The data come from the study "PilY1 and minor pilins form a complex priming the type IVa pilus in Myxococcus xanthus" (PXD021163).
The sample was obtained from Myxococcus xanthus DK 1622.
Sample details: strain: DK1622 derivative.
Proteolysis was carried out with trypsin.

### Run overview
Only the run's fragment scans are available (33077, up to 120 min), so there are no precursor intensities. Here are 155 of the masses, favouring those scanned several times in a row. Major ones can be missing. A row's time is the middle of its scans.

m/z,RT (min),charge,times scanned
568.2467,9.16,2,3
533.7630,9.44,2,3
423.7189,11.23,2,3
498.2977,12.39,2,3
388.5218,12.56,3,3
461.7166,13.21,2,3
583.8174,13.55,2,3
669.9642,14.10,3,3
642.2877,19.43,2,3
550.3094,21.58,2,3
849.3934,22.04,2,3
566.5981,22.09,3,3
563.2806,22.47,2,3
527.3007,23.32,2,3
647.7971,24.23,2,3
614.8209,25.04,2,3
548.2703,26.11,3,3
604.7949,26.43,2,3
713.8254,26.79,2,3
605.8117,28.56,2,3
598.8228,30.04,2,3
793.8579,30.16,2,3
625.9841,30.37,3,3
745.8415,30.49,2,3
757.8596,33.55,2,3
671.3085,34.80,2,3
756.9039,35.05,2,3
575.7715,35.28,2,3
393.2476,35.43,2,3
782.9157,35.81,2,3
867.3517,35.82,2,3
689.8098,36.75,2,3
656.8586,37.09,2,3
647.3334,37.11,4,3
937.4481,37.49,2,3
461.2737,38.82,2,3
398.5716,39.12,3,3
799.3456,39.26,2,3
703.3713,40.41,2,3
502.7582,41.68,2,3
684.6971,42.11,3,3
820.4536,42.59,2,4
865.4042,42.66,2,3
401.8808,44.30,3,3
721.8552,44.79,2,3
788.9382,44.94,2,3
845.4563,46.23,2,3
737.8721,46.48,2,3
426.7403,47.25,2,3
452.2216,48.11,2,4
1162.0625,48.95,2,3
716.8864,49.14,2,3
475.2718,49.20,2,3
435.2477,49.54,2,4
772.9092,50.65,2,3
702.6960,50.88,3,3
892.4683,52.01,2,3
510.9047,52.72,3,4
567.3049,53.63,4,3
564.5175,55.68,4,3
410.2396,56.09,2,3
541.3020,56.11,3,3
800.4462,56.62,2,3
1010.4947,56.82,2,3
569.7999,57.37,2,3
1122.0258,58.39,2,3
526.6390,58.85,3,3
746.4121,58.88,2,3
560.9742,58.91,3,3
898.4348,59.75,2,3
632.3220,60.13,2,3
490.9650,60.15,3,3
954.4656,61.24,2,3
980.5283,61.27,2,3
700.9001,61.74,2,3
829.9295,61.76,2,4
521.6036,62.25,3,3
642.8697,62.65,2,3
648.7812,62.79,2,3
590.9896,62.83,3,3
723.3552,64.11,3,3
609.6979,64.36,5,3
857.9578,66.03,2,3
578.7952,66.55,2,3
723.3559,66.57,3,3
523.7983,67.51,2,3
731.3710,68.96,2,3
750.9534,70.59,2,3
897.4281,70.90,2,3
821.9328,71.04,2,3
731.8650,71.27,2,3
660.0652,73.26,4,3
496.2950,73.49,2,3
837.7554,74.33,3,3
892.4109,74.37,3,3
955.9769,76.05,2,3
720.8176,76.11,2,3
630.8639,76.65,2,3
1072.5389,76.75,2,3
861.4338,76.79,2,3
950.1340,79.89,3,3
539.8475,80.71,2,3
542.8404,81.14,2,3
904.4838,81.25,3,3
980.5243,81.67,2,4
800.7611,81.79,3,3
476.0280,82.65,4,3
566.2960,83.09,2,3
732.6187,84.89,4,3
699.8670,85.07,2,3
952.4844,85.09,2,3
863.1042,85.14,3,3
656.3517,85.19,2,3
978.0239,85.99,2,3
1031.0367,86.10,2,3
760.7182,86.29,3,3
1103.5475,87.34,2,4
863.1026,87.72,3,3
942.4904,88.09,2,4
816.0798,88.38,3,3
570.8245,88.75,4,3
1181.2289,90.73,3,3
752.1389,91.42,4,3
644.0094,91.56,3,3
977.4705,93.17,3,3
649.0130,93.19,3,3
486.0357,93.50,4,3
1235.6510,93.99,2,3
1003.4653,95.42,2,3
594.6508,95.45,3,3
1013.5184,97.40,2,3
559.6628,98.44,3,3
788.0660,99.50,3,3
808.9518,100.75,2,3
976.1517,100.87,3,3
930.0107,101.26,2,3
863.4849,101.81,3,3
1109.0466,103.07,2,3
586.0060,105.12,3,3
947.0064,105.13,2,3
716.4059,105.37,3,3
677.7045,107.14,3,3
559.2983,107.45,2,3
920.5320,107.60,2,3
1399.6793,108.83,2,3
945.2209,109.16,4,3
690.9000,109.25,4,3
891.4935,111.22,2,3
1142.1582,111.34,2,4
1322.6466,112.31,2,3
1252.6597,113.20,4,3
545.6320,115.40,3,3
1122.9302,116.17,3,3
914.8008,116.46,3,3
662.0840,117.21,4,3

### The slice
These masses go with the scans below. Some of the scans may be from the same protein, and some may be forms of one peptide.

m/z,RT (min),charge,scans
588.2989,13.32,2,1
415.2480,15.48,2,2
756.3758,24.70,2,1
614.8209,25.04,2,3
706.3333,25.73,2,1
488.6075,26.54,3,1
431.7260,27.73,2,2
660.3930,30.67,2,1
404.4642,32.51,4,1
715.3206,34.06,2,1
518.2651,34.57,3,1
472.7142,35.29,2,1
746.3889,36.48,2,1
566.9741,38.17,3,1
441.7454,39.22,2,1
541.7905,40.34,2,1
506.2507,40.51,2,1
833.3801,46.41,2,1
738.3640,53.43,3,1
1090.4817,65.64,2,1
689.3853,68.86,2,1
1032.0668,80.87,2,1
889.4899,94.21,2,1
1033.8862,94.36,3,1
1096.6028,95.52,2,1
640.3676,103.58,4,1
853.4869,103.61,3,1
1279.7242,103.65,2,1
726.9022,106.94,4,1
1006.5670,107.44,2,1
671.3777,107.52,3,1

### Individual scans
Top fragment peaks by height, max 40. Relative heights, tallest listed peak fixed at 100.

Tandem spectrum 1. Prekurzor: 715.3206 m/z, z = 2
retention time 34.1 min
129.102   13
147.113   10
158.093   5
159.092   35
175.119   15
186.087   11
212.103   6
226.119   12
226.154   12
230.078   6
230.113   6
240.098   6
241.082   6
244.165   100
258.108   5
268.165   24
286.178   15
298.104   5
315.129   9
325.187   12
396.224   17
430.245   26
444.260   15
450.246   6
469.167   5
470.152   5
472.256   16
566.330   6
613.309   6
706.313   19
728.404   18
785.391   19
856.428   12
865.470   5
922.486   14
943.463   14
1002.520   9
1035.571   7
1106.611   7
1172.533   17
Best candidate: QEGGDSAATYFQR
ID confidence: very strong
Source protein: GTP cyclohydrolase II (MXAN_0122, Q1DG18)
Labelled peaks:
y1-NH3 158.093
y1 175.119
GGD internal 230.078
a2 230.113
b2-H2O 240.098
b2-NH3 241.082
b2 258.108
b3-NH3 298.104
b3 315.129
y3 450.246
b5-H2O 469.167
b5-NH3 470.152
y4 613.309
prec-H2O^2 706.313
y6 785.391
y7 856.428
y8 943.463
y11 1172.533

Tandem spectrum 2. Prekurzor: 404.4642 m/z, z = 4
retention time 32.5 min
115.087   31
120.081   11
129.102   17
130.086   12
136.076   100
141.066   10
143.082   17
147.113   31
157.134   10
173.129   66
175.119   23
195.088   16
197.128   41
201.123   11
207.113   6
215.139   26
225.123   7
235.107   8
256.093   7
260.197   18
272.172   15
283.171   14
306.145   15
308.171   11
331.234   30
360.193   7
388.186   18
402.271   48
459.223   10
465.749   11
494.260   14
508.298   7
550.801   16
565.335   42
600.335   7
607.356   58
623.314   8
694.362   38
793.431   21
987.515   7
Best candidate: AADGTVLGHVGEVHPR
ID confidence: very strong
Source protein: Phenylalanine--tRNA ligase beta subunit (pheT, Q1D6D9)
Labelled peaks:
a2 115.087
b2 143.082
y1 175.119
y2 272.172
LGH internal 308.171
y8^2 465.749
y9^2 494.260
y4 508.298
y10^2 550.801
y11^2 600.335
y6 694.362
y7 793.431
y9 987.515

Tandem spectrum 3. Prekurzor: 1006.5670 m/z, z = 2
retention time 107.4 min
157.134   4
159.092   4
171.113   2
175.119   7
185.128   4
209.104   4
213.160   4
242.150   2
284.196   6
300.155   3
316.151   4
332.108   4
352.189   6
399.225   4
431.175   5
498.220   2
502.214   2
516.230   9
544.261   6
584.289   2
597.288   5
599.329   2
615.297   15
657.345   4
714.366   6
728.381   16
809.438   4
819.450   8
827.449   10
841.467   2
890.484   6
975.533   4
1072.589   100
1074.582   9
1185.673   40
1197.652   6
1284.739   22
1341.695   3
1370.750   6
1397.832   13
Best candidate: ALDTDVLVLPGVGAFGAAVAR
ID confidence: very strong
Source protein: Imidazole glycerol phosphate synthase subunit HisH (hisH, Q1D4M1)
Labelled peaks:
a2 157.134
AV internal 171.113
y1 175.119
b2 185.128
VL internal 213.160
AAV internal 242.150
b3 300.155
TDV internal 316.151
DTD internal 332.108
DTDV internal 431.175
b5-H2O 498.220
b5 516.230
b6-H2O 597.288
b6 615.297
b7 728.381
b8-H2O 809.438
y9 819.450
b8 827.449
y11 975.533
y12 1072.589
y13 1185.673
y14 1284.739
y15 1397.832

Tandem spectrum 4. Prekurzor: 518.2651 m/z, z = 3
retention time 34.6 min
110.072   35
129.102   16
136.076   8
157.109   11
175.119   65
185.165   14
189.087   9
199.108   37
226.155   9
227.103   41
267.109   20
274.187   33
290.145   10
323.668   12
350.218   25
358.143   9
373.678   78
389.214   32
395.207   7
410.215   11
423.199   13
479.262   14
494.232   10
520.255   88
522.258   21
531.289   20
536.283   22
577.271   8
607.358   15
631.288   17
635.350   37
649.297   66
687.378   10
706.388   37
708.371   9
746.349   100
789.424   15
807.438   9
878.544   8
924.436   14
Best candidate: LVHEGVATPEMVDR
ID confidence: very strong
Source protein: 3-hydroxyacyl-CoA dehydrogenase (MXAN_2179, Q1DAC1)
Labelled peaks:
imm. H 110.072
y1-H2O 157.109
y1 175.119
a2 185.165
TP internal 199.108
PE internal 227.103
HE internal 267.109
y2 290.145
b3 350.218
PEM internal 358.143
y6^2 373.678
y3 389.214
VHEG internal 423.199
b4 479.262
y4 520.255
b5 536.283
a6 607.358
y5-H2O 631.288
b6 635.350
y5 649.297
b7 706.388
y6 746.349
b8-H2O 789.424
b8 807.438

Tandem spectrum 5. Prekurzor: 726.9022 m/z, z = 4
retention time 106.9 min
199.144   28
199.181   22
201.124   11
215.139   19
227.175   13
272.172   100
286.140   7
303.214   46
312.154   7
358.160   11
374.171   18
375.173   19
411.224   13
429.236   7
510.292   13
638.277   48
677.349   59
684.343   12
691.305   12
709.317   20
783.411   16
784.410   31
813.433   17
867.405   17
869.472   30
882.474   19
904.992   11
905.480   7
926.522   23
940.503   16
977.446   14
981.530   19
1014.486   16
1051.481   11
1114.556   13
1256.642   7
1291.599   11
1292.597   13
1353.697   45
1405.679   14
Best candidate: VVETVLDGIVAAGLLTPSGMVVVEHDKR
ID confidence: very strong
Source protein: Methyltransferase (MXAN_3384, Q1D6Z2)
Labelled peaks:
b2 199.144
LL-CO internal 199.181
TV internal 201.124
LT internal 215.139
LL internal 227.175
LDG internal 286.140
y2 303.214
b4-H2O 411.224
b4 429.236
b5-H2O 510.292
y12^2 677.349
y5 684.343
y6 783.411
y14^2 784.410
b8 813.433
y16^2 869.472
y7 882.474
y17^2 904.992
b9 926.522
y18^2 940.503
y8 981.530
y11 1256.642
y12 1353.697

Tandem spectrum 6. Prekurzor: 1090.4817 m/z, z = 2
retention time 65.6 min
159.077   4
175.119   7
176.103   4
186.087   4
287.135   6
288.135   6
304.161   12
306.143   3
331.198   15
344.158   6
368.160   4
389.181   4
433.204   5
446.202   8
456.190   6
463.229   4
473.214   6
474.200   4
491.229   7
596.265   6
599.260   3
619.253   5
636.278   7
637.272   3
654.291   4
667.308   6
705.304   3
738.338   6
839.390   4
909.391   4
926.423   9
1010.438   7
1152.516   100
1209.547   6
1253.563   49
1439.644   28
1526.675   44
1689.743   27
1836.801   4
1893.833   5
Best candidate: TGQGFYSWTPESTAAYEER
ID confidence: very strong
Source protein: 3-hydroxyacyl-CoA dehydrogenase (MXAN_2179, Q1DAC1)
Labelled peaks:
b2 159.077
y1 175.119
GQ internal 186.087
b3 287.135
WT internal 288.135
y2 304.161
AAY internal 306.143
b4 344.158
GFY internal 368.160
y3 433.204
a5 463.229
b5-H2O 473.214
b5-NH3 474.200
b5 491.229
y4 596.265
b6-H2O 636.278
b6 654.291
y5 667.308
y6 738.338
y7 839.390
b8-H2O 909.391
y8 926.423
b9-H2O 1010.438
y10 1152.516
y11 1253.563
y12 1439.644
y13 1526.675
y14 1689.743
y15 1836.801
y16 1893.833

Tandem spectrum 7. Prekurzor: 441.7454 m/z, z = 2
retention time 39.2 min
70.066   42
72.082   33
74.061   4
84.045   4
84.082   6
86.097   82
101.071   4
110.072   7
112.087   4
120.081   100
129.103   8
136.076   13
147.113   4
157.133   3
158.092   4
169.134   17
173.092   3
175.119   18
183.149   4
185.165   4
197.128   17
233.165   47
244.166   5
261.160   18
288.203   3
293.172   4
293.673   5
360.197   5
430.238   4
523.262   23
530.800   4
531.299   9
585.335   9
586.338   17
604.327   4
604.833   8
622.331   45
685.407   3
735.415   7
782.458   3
Best candidate: FLVYNAR
ID confidence: very strong
Source protein: GTP cyclohydrolase II (MXAN_0122, Q1DG18)
Labelled peaks:
imm. V 72.082
imm. L/I 86.097
imm. R-NH3 112.087
imm. F 120.081
imm. Y 136.076
y1-NH3 158.092
y1 175.119
a2 233.165
b2 261.160
y3 360.197
y4 523.262
y5 622.331
y6 735.415

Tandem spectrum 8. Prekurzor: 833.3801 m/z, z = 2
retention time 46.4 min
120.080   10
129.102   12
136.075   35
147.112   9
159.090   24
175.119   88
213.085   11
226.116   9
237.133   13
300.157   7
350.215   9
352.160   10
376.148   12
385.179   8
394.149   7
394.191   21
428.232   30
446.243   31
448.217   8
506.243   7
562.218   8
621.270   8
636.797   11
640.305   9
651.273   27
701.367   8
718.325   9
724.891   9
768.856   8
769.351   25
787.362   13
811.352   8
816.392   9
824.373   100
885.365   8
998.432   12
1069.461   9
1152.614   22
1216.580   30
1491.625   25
Best candidate: ETYWALDEPDRDR
ID confidence: very strong
Source protein: DNA topoisomerase (ATP-hydrolyzing) (MXAN_2483, Q1D9H0)
Labelled peaks:
imm. Y 136.075
imm. W 159.090
y1 175.119
b2-H2O 213.085
b3-H2O 376.148
y6-H2O^2 385.179
y3-H2O 428.232
y3 446.243
y10^2 636.797
y5-H2O 640.305
b5 651.273
y11^2 718.325
y12^2 768.856
y6-H2O 769.351
y6 787.362
prec-H2O^2 824.373
y7-NH3 885.365
b12 1491.625

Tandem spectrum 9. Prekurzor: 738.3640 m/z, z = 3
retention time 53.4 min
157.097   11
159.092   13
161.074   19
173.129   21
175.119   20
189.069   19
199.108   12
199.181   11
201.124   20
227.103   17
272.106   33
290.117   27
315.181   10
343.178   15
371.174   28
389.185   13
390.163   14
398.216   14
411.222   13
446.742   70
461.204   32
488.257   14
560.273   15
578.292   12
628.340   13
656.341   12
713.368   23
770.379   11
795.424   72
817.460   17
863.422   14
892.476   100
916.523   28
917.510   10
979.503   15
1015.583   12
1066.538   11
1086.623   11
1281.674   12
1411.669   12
Best candidate: GMTVVWKDETSSPPTSVTYK
ID confidence: very strong
Source protein: DNA topoisomerase (ATP-hydrolyzing) (MXAN_2483, Q1D9H0)
Labelled peaks:
imm. W 159.092
a2 161.074
TV-CO internal 173.129
b2 189.069
PT internal 199.108
TV internal 201.124
b3-H2O 272.106
b3 290.117
WK internal 315.181
b4-H2O 371.174
b4 389.185
y7^2 398.216
y3 411.222
y8^2 446.742
b5 488.257
y14^2 770.379
y7 795.424
y15^2 863.422
y8 892.476
y9 979.503
y10 1066.538
y13 1411.669

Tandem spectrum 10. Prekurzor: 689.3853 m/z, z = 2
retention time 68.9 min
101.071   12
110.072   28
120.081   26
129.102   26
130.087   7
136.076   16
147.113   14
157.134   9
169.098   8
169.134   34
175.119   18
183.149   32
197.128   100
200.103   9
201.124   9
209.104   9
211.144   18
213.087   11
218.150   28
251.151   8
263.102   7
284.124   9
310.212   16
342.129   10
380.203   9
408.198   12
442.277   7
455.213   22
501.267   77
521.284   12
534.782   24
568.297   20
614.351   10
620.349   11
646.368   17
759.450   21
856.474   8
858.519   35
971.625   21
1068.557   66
Best candidate: VPIPDELIPADAK
ID confidence: very strong
Source protein: GTP cyclohydrolase II (MXAN_0122, Q1DG18)
Labelled peaks:
y1-H2O 129.102
y1-NH3 130.087
y1 147.113
PA internal 169.098
a2 169.134
PI-CO internal 183.149
b2 197.128
y2-NH3 201.124
PI internal 211.144
PD internal 213.087
y2 218.150
PAD internal 284.124
b3 310.212
PDE internal 342.129
IPDE internal 455.213
y5 501.267
y10^2 534.782
PDELI internal 568.297
y6 614.351
y8 856.474
y10 1068.557

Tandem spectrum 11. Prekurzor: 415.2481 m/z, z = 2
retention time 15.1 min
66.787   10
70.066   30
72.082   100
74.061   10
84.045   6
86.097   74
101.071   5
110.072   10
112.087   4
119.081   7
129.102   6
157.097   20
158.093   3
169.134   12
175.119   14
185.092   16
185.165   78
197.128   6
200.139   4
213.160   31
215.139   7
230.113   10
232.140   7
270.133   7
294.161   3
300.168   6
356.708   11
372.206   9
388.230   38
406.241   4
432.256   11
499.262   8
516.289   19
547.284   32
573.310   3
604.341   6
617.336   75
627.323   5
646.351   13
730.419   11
Best candidate: VLTQGVGR
ID confidence: very strong
Source protein: 3-hydroxyacyl-CoA dehydrogenase (MXAN_2179, Q1DAC1)
Labelled peaks:
imm. V 72.082
imm. T 74.061
imm. Q-NH3 84.045
imm. L/I 86.097
imm. Q 101.071
imm. R-NH3 112.087
GV-CO internal 129.102
GV internal 157.097
y1-NH3 158.093
y1 175.119
a2 185.165
LT-H2O internal 197.128
b2 213.160
LT internal 215.139
TQ internal 230.113
y2 232.140
y6-H2O^2 300.168
y7-H2O^2 356.708
y4 388.230
prec-H2O^2 406.241
y5-NH3 499.262
y5 516.289
y6 617.336
y7 730.419

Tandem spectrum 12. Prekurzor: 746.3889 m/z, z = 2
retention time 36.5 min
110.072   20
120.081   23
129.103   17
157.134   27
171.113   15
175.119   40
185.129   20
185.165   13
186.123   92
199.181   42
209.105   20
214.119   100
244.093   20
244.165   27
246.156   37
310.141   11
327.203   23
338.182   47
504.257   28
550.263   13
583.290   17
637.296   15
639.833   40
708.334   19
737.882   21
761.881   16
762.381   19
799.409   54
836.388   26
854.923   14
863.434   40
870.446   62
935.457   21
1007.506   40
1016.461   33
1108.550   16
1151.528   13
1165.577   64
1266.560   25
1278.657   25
Best candidate: NVIGTHAGAYAVYR
ID confidence: very strong
Source protein: GTP cyclohydrolase II (MXAN_0122, Q1DG18)
Labelled peaks:
imm. H 110.072
IG internal 171.113
y1 175.119
a2 186.123
HA internal 209.105
b2 214.119
b3 327.203
y2 338.182
y9^2 504.257
y11^2 583.290
y12^2 639.833
prec-NH3^2 737.882
y7 799.409
y8 870.446
y9 1007.506
y10 1108.550
y11 1165.577
y12 1278.657

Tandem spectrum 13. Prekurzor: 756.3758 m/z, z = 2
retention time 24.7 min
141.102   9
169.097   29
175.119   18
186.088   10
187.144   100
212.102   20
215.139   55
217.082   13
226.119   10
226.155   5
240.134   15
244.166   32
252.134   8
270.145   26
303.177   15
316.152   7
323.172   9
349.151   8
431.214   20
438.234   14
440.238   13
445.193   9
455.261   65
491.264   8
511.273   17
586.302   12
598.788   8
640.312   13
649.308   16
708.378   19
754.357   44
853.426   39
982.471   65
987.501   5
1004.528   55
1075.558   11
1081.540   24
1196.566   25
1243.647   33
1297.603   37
Best candidate: TLTDVEVNEAHQR
ID confidence: very strong
Source protein: Phenylalanine--tRNA ligase beta subunit (pheT, Q1D6D9)
Labelled peaks:
y1 175.119
a2 187.144
b2 215.139
TD internal 217.082
y2 303.177
TDV internal 316.152
b4 431.214
y3 440.238
TDVE internal 445.193
y4 511.273
y10^2 598.788
y5 640.312
y11^2 649.308
y6 754.357
y7 853.426
y8 982.471
y9 1081.540
y10 1196.566
y11 1297.603

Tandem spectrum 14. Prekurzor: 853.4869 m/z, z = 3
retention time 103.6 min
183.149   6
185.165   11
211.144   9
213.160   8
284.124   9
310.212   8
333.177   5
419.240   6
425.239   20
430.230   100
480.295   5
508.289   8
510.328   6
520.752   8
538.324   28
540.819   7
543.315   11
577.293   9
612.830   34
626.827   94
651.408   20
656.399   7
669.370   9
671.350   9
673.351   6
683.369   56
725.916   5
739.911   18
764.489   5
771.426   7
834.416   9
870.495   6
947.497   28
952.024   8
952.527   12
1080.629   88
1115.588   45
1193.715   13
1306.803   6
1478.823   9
Best candidate: VLSAHYYLPAHLIPLVDIIPGEK
ID confidence: very strong
Source protein: 3-hydroxyacyl-CoA dehydrogenase (MXAN_2179, Q1DAC1)
Labelled peaks:
LP-CO internal 183.149
a2 185.165
LP internal 211.144
b2 213.160
PGE internal 284.124
PLV internal 310.212
y3 333.177
LPAH internal 419.240
PLVD internal 425.239
y4 430.230
a5 480.295
b5 508.289
PLVDI internal 538.324
y10^2 540.819
y5 543.315
b11^2 626.827
PLVDII internal 651.408
y6 656.399
b6 671.350
b12^2 683.369
b13^2 739.911
y7 771.426
b7 834.416
y8 870.495
b8 947.497
b17^2 952.024
b17^2+i 952.527
y10 1080.629
b10 1115.588
y11 1193.715
y12 1306.803
b13 1478.823

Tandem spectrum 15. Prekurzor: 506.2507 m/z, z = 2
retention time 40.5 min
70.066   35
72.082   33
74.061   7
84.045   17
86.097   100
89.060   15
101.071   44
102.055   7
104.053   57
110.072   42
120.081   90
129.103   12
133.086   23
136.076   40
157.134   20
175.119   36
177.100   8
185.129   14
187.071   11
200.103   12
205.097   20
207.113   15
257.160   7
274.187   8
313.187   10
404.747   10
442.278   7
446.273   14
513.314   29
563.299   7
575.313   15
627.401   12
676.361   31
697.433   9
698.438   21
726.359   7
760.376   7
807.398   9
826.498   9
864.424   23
Best candidate: FGMTESALR
ID confidence: very strong
Source protein: GTP cyclohydrolase II (MXAN_0122, Q1DG18)
Labelled peaks:
imm. T 74.061
imm. E-H2O 84.045
imm. L/I 86.097
imm. E 102.055
imm. M 104.053
imm. F 120.081
AL-CO internal 157.134
y1 175.119
a2 177.100
AL internal 185.129
b2 205.097
y4 446.273
y5 575.313
y6 676.361
y7 807.398
y8 864.424

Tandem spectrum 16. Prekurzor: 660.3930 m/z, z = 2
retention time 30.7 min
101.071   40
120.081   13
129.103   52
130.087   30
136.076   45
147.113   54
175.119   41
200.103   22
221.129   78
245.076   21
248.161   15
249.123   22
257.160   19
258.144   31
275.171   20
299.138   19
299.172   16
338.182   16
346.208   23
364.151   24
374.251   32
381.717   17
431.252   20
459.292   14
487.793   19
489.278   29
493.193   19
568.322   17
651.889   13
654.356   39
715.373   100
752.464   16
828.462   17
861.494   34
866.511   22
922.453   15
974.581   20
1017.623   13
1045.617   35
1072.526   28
Best candidate: GTGRPVPPVLAQK
ID confidence: very strong
Source protein: 3-hydroxyacyl-CoA dehydrogenase (MXAN_2179, Q1DAC1)
Labelled peaks:
imm. Q 101.071
y1-H2O 129.103
y1-NH3 130.087
y1 147.113
y2-H2O 257.160
y2-NH3 258.144
y2 275.171
y3 346.208
b8^2 381.717
b9^2 431.252
y4 459.292
b10^2 487.793
b6 568.322
y7 752.464
b9 861.494
b10 974.581
a11 1017.623
b11 1045.617

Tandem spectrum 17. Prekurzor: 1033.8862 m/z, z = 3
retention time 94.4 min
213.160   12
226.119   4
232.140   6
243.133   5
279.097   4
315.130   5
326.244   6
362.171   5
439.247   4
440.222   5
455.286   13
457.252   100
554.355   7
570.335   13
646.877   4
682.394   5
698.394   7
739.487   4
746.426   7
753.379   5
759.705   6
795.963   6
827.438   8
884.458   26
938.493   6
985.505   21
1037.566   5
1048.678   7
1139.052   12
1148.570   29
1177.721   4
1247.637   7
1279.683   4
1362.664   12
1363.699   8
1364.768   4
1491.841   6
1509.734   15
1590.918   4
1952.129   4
Best candidate: VILEVGKPLVEDAQVFDVYTGEQIPQGR
ID confidence: very strong
Source protein: Phenylalanine--tRNA ligase beta subunit (pheT, Q1D6D9)
Labelled peaks:
b2 213.160
PQ internal 226.119
y2 232.140
LE internal 243.133
DAQ internal 315.130
b3 326.244
VFD internal 362.171
y4-NH3 440.222
b4 455.286
y4 457.252
b5 554.355
y5 570.335
b12^2 646.877
b13^2 682.394
y6 698.394
b14^2 746.426
b15^2 795.963
y7 827.438
y8 884.458
y9 985.505
b10 1048.678
y10 1148.570
b11 1177.721
y11 1247.637
y12 1362.664
b14 1491.841
y13 1509.734
b15 1590.918

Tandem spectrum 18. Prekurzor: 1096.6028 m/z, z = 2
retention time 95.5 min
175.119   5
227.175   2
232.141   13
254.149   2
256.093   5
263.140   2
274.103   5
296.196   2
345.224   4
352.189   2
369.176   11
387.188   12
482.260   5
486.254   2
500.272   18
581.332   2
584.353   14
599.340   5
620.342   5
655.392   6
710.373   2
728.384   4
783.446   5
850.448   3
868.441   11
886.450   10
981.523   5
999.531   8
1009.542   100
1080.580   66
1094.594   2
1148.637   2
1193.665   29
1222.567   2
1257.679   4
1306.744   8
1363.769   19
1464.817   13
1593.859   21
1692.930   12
Best candidate: DASLLVETGLLAPEQAPAAIGR
ID confidence: very strong
Source protein: 3-hydroxyacyl-CoA dehydrogenase (MXAN_2179, Q1DAC1)
Labelled peaks:
y1 175.119
LL internal 227.175
y2 232.141
b3-H2O 256.093
b3 274.103
y3 345.224
b4-H2O 369.176
b4 387.188
b5-H2O 482.260
b5 500.272
b6-H2O 581.332
y6 584.353
b6 599.340
y7 655.392
b7-H2O 710.373
b7 728.384
y8 783.446
b9-H2O 868.441
b9 886.450
b10-H2O 981.523
b10 999.531
y10 1009.542
y11 1080.580
y12 1193.665
y13 1306.744
y14 1363.769
y15 1464.817
y16 1593.859
y17 1692.930

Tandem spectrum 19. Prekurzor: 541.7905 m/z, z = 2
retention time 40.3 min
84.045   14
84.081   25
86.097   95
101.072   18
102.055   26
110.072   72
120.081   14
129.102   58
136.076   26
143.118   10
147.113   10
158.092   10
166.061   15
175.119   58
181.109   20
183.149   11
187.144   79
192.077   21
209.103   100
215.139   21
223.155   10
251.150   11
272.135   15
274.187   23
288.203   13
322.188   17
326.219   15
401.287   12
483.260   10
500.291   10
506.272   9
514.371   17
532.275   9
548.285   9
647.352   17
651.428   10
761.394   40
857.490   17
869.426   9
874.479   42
Best candidate: AHINFPEVR
ID confidence: very strong
Source protein: GTP cyclohydrolase II (MXAN_0122, Q1DG18)
Labelled peaks:
imm. E-H2O 84.045
imm. L/I 86.097
imm. E 102.055
imm. H 110.072
imm. F 120.081
y1-NH3 158.092
y1 175.119
a2 181.109
b2 209.103
HI-CO internal 223.155
HI internal 251.150
y2 274.187
b3 322.188
y4-NH3 483.260
y8^2 506.272
y5 647.352
y6 761.394
y7 874.479

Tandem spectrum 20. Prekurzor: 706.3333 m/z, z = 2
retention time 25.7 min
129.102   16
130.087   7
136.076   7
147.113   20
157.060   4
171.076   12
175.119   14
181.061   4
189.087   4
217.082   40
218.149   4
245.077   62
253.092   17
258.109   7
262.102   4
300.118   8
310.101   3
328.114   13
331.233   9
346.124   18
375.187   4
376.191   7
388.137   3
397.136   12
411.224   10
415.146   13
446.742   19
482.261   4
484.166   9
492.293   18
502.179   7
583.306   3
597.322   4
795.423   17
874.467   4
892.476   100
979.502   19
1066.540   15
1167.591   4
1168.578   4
Relative to scan 9, this peptide measures about 801.42 Da lighter. Shared peaks include that scan's y3, y7, y8, y8^2, y9 and y10.
Best candidate: DETSSPPTSVTYK
ID confidence: very strong
Source protein: DNA topoisomerase (ATP-hydrolyzing) (MXAN_2483, Q1D9H0)
Labelled peaks:
y1-H2O 129.102
y1-NH3 130.087
imm. Y 136.076
y1 147.113
TS-H2O internal 171.076
TS internal 189.087
a2 217.082
b2 245.077
b3-H2O 328.114
b3 346.124
y3 411.224
b4-H2O 415.146
y8^2 446.742
PPTSV internal 482.261
b5-H2O 502.179
PPTSVT internal 583.306
y5 597.322
y7 795.423
y8-H2O 874.467
y8 892.476
y9 979.502
y10 1066.540
y11 1167.591

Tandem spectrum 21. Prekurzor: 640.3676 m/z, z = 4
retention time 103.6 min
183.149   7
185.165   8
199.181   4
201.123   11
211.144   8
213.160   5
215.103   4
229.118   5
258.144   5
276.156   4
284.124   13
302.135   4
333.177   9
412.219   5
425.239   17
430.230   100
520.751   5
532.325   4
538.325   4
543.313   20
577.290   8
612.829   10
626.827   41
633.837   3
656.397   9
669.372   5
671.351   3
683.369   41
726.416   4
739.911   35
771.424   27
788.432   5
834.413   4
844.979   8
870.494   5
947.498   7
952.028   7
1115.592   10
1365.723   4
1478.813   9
Same neutral mass as scan 14, in a different charge state and at about the same time. Recurring here: scan 14's b13^2, b17^2, y3, y4, y5, y6, y7 and y8.
Best candidate: VLSAHYYLPAHLIPLVDIIPGEK
ID confidence: very strong
Source protein: 3-hydroxyacyl-CoA dehydrogenase (MXAN_2179, Q1DAC1)
Labelled peaks:
LP-CO internal 183.149
a2 185.165
LS internal 201.123
LP internal 211.144
b2 213.160
VD internal 215.103
DI internal 229.118
y2-H2O 258.144
y2 276.156
PGE internal 284.124
y3 333.177
y4-H2O 412.219
PLVD internal 425.239
y4 430.230
PAHLI internal 532.325
PLVDI internal 538.325
y5 543.313
b11^2 626.827
y6 656.397
b6 671.351
b12^2 683.369
b13^2 739.911
y7 771.424
b14^2 788.432
b7 834.413
b15^2 844.979
y8 870.494
b8 947.498
b17^2 952.028
b10 1115.592
b12 1365.723
b13 1478.813

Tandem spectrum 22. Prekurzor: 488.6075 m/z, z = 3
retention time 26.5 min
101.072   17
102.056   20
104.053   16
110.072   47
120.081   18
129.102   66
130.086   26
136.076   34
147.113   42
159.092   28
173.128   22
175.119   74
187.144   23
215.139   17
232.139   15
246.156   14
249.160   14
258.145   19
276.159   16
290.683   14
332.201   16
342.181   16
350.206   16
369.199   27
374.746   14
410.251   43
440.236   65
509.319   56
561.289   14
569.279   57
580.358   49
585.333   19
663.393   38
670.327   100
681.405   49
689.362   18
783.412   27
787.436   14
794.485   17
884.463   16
Best candidate: RGPVVATLTEAGHR
ID confidence: very strong
Source protein: GTP cyclohydrolase II (MXAN_0122, Q1DG18)
Labelled peaks:
imm. E 102.056
imm. H 110.072
y1 175.119
TL-CO internal 187.144
TL internal 215.139
b5-H2O^2 246.156
b6^2 290.683
b7-H2O^2 332.201
y3 369.199
b4 410.251
y4 440.236
b5 509.319
y5 569.279
b6 580.358
b7-H2O 663.393
y6 670.327
b7 681.405
y7 783.412
b8 794.485
y8 884.463

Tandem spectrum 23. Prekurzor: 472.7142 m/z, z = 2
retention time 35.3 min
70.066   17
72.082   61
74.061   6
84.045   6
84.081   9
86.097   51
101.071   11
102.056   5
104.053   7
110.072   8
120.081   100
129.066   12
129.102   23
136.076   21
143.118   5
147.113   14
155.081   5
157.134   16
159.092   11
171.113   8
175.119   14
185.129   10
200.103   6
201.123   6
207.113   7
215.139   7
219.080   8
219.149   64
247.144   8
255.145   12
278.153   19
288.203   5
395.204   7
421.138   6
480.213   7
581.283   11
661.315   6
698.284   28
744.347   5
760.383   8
Best candidate: FVSMSDMK
ID confidence: very strong
Source protein: GTP cyclohydrolase II (MXAN_0122, Q1DG18)
Labelled peaks:
imm. V 72.082
imm. K-NH3 84.081
imm. M 104.053
imm. F 120.081
y1-H2O 129.102
y1 147.113
SM internal 219.080
a2 219.149
b2 247.144
y2 278.153
SMSD internal 421.138
y4 480.213
y6 698.284
Further peaks fit a co-eluting peptide: GAAYWYGR/2 at m/z 472.22, with b2 129.066, y1 175.119, b3 200.103, y3 395.204, y4 581.283, y5 744.347

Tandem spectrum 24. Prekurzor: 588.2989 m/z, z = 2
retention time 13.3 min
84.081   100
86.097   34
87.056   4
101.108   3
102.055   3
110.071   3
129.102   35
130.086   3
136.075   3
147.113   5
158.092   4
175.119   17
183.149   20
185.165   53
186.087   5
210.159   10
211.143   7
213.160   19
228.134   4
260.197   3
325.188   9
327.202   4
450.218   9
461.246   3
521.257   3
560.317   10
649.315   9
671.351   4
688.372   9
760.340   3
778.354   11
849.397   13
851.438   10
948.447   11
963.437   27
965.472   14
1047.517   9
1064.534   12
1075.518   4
Best candidate: VLNAEQASTDK
ID confidence: very strong
Source protein: DNA topoisomerase (ATP-hydrolyzing) (MXAN_2483, Q1D9H0)
Labelled peaks:
imm. K-NH3 84.081
imm. L/I 86.097
imm. N 87.056
imm. K 101.108
imm. E 102.055
y1-H2O 129.102
y1-NH3 130.086
y1 147.113
a2 185.165
b2 213.160
b3 327.202
y4 450.218
y5 521.257
y6 649.315
y7-H2O 760.340
y7 778.354
y8 849.397
y9 963.437

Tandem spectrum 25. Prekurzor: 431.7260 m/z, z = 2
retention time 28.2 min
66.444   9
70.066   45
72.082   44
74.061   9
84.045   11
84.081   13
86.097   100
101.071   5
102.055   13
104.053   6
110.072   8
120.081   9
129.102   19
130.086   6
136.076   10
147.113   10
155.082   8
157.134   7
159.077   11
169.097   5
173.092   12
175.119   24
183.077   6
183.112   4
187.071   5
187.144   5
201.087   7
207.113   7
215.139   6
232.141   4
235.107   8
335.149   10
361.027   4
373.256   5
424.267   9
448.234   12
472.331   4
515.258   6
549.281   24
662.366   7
Best candidate: EALTLC(cam)R
ID confidence: very strong
Source protein: Methyltransferase (MXAN_3384, Q1D6Z2)
Labelled peaks:
imm. T 74.061
imm. E-H2O 84.045
imm. L/I 86.097
a1 102.055
a2 173.092
y1 175.119
b2-H2O 183.077
LT-CO internal 187.144
b2 201.087
LT internal 215.139
y2 335.149
y3 448.234
y4 549.281
y5 662.366

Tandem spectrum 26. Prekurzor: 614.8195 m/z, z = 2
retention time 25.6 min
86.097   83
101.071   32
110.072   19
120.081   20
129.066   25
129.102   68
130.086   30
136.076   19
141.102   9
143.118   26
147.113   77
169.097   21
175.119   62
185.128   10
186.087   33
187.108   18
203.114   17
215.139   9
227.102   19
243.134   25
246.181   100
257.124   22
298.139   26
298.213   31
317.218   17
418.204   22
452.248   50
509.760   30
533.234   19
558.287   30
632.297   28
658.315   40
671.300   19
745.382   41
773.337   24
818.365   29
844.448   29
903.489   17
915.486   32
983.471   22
Best candidate: GAGQAVLVDQDR
ID confidence: very strong
Source protein: Methyltransferase (MXAN_3384, Q1D6Z2)
Labelled peaks:
imm. L/I 86.097
a2 101.071
b2 129.066
y1 175.119
b3 186.087
AGQ internal 257.124
y3 418.204
y4 533.234
y5 632.297
y6 745.382
y7 844.448
y8 915.486

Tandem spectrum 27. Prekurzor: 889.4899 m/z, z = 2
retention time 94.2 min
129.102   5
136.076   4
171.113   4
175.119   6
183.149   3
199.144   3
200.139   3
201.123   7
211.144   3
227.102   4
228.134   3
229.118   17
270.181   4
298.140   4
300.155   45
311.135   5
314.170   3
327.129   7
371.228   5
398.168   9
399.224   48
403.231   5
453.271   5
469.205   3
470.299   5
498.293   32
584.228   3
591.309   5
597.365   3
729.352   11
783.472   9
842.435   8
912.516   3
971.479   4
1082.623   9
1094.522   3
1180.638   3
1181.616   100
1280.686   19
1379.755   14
Best candidate: DLAVVVPLELPNDEVR
ID confidence: very strong
Source protein: Phenylalanine--tRNA ligase beta subunit (pheT, Q1D6D9)
Labelled peaks:
AV internal 171.113
y1 175.119
PL-CO internal 183.149
VV internal 199.144
a2 201.123
PL internal 211.144
b2 229.118
AVV internal 270.181
b3 300.155
PND internal 327.129
a4 371.228
b4 399.224
y3 403.231
PLEL internal 453.271
a5 470.299
b5 498.293
y10^2 591.309
b6 597.365
y6 729.352
y7 842.435
y8 971.479
y10 1181.616
y11 1280.686
y12 1379.755

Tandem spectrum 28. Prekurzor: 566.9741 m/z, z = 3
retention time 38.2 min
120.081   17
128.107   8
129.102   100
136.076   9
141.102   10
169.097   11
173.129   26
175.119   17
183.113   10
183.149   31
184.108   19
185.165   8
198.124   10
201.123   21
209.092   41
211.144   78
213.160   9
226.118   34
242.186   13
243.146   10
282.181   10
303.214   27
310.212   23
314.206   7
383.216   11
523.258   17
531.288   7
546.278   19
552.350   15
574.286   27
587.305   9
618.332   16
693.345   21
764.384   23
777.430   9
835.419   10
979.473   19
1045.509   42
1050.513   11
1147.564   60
Best candidate: NKPLVPAGSAAFYHAR
ID confidence: very strong
Source protein: DNA topoisomerase (ATP-hydrolyzing) (MXAN_2483, Q1D9H0)
Labelled peaks:
imm. F 120.081
imm. Y 136.076
y1 175.119
b2-NH3 226.118
b2 243.146
PLV internal 310.212
y3 383.216
y4 546.278
b5 552.350
y11^2 574.286
y5 693.345
y6 764.384
y7 835.419
y9 979.473
y10 1050.513
y11 1147.564

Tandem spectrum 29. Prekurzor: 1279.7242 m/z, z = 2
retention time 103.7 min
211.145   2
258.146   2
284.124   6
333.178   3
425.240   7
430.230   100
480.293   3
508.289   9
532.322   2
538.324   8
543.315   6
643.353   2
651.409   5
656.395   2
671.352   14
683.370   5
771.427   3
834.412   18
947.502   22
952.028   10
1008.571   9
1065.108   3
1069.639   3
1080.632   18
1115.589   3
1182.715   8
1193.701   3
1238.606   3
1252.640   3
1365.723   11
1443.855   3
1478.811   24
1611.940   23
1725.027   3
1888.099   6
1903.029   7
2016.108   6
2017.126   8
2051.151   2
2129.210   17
Same neutral mass as scan 14, at another charge and at about the same time. The peaks in common include scan 14's b17^2, y3, y4, y5, y6, y7, y10 and y11.
Best candidate: VLSAHYYLPAHLIPLVDIIPGEK
ID confidence: very strong
Source protein: 3-hydroxyacyl-CoA dehydrogenase (MXAN_2179, Q1DAC1)
Labelled peaks:
LP internal 211.145
y2-H2O 258.146
PGE internal 284.124
y3 333.178
PLVD internal 425.240
y4 430.230
a5 480.293
b5 508.289
PAHLI internal 532.322
PLVDI internal 538.324
y5 543.315
a6 643.353
PLVDII internal 651.409
y6 656.395
b6 671.352
b12^2 683.370
y7 771.427
b7 834.412
b8 947.502
b17^2 952.028
b18^2 1008.571
b19^2 1065.108
y10 1080.632
b10 1115.589
y11 1193.701
b11 1252.640
b12 1365.723
y13 1443.855
b13 1478.811
y15 1611.940
y16 1725.027
y17 1888.099
b17 1903.029
b18 2016.108
b18+i 2017.126
y18 2051.151
b19 2129.210

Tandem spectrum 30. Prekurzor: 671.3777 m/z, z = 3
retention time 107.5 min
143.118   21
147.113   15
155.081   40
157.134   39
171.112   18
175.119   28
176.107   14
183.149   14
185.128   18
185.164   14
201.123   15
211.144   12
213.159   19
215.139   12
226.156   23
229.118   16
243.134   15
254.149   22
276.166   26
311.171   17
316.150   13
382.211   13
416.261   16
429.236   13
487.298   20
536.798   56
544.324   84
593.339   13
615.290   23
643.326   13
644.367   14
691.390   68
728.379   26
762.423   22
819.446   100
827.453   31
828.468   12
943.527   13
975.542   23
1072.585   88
The same neutral mass as scan 3, at another charge and at about the same time. The peaks in common include that scan's b2, b6, b7, b8, y1, y9, y11 and y12.
Best candidate: ALDTDVLVLPGVGAFGAAVAR
ID confidence: very strong
Source protein: Imidazole glycerol phosphate synthase subunit HisH (hisH, Q1D4M1)
Labelled peaks:
AV-CO internal 143.118
PG internal 155.081
a2 157.134
AV internal 171.112
y1 175.119
LP-CO internal 183.149
b2 185.128
VL-CO internal 185.164
LD-CO internal 201.123
LP internal 211.144
VL internal 213.159
LD internal 229.118
PGV internal 254.149
PGVG internal 311.171
TDV internal 316.150
PGVGA internal 382.211
y4 416.261
TDVL internal 429.236
y5 487.298
y12^2 536.798
y6 544.324
y13^2 593.339
b6 615.290
y7 691.390
b7 728.379
y8 762.423
y9 819.446
b8 827.453
y11 975.542
y12 1072.585

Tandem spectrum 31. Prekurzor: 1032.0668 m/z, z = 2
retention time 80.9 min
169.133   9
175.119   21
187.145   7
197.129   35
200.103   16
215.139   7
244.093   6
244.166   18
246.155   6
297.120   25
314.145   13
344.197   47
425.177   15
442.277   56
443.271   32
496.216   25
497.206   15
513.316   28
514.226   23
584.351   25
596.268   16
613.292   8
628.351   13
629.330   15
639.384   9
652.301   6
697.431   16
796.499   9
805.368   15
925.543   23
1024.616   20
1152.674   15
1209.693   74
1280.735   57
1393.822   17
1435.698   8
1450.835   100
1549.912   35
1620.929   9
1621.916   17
Best candidate: ENAQAVGLAGQVEVLAAPVAR
ID confidence: very strong
Source protein: Methyltransferase (MXAN_3384, Q1D6Z2)
Labelled peaks:
PV-CO internal 169.133
y1 175.119
PV internal 197.129
AQ internal 200.103
b2 244.093
y2 246.155
b3-H2O 297.120
NAQ internal 314.145
b4-H2O 425.177
y4 442.277
b5-H2O 496.216
b5-NH3 497.206
y5 513.316
b5 514.226
y6 584.351
b6-NH3 596.268
b6 613.292
b7-H2O 652.301
y7 697.431
y8 796.499
y9 925.543
y10 1024.616
y11 1152.674
y12 1209.693
y13 1280.735
y14 1393.822
y15 1450.835
y16 1549.912
y17 1620.929

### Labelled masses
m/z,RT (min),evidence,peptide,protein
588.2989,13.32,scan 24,VLNAEQASTDK,DNA topoisomerase (ATP-hydrolyzing) (Q1D9H0)
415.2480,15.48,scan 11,VLTQGVGR,3-hydroxyacyl-CoA dehydrogenase (Q1DAC1)
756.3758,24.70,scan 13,TLTDVEVNEAHQR,pheT
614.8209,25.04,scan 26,GAGQAVLVDQDR,Methyltransferase (Q1D6Z2)
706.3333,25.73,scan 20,DETSSPPTSVTYK,DNA topoisomerase (ATP-hydrolyzing) (Q1D9H0)
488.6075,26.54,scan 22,RGPVVATLTEAGHR,GTP cyclohydrolase II (Q1DG18)
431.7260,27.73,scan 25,EALTLC(cam)R,Methyltransferase (Q1D6Z2)
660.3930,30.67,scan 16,GTGRPVPPVLAQK,3-hydroxyacyl-CoA dehydrogenase (Q1DAC1)
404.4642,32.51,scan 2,AADGTVLGHVGEVHPR,pheT
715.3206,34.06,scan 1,QEGGDSAATYFQR,GTP cyclohydrolase II (Q1DG18)
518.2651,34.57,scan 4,LVHEGVATPEMVDR,3-hydroxyacyl-CoA dehydrogenase (Q1DAC1)
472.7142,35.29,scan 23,FVSMSDMK,GTP cyclohydrolase II (Q1DG18)
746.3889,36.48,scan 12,NVIGTHAGAYAVYR,GTP cyclohydrolase II (Q1DG18)
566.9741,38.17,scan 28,NKPLVPAGSAAFYHAR,DNA topoisomerase (ATP-hydrolyzing) (Q1D9H0)
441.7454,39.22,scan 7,FLVYNAR,GTP cyclohydrolase II (Q1DG18)
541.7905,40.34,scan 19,AHINFPEVR,GTP cyclohydrolase II (Q1DG18)
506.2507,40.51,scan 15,FGMTESALR,GTP cyclohydrolase II (Q1DG18)
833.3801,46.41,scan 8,ETYWALDEPDRDR,DNA topoisomerase (ATP-hydrolyzing) (Q1D9H0)
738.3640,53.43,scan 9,GMTVVWKDETSSPPTSVTYK,DNA topoisomerase (ATP-hydrolyzing) (Q1D9H0)
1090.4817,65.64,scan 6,TGQGFYSWTPESTAAYEER,3-hydroxyacyl-CoA dehydrogenase (Q1DAC1)
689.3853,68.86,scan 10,VPIPDELIPADAK,GTP cyclohydrolase II (Q1DG18)
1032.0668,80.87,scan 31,ENAQAVGLAGQVEVLAAPVAR,Methyltransferase (Q1D6Z2)
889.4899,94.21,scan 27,DLAVVVPLELPNDEVR,pheT
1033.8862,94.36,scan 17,VILEVGKPLVEDAQVFDVYTGEQIPQGR,pheT
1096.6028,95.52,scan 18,DASLLVETGLLAPEQAPAAIGR,3-hydroxyacyl-CoA dehydrogenase (Q1DAC1)
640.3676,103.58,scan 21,VLSAHYYLPAHLIPLVDIIPGEK,3-hydroxyacyl-CoA dehydrogenase (Q1DAC1)
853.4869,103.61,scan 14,VLSAHYYLPAHLIPLVDIIPGEK,3-hydroxyacyl-CoA dehydrogenase (Q1DAC1)
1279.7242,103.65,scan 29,VLSAHYYLPAHLIPLVDIIPGEK,3-hydroxyacyl-CoA dehydrogenase (Q1DAC1)
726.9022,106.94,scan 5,VVETVLDGIVAAGLLTPSGMVVVEHDKR,Methyltransferase (Q1D6Z2)
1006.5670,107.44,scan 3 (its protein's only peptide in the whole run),ALDTDVLVLPGVGAFGAAVAR,hisH (rests on one peptide)
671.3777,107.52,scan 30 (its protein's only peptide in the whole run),ALDTDVLVLPGVGAFGAAVAR,hisH (rests on one peptide)

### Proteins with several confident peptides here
- Scans 1, 7, 10, 12, 15, 19, 22 and 23: 8 peptides of GTP cyclohydrolase II (MXAN_0122, Q1DG18). These scans cover residues 72-99, 170-178, 219-227, 335-341, 344-356, 387-394 and 409-421 of its 454 residues.
- Scans 2, 13, 17 and 27: 4 peptides of Phenylalanine--tRNA ligase beta subunit (pheT, Q1D6D9). These scans cover residues 671-686, 729-744, 746-773 and 788-800 of its 815 residues.
- Scans 4, 6, 11, 14, 16, 18, 21 and 29: 6 peptides of 3-hydroxyacyl-CoA dehydrogenase (MXAN_2179, Q1DAC1). These scans cover residues 52-73, 140-162, 208-229, 254-266 and 276-294 of its 321 residues.
- Scans 5, 25, 26 and 31: 4 peptides of Methyltransferase (MXAN_3384, Q1D6Z2). These scans cover residues 65-104 and 129-156 of its 185 residues.
- Scans 8, 9, 20, 24 and 28: 5 peptides of DNA topoisomerase (ATP-hydrolyzing) (MXAN_2483, Q1D9H0). These scans cover residues 203-222, 239-254, 458-468 and 549-561 of its 643 residues.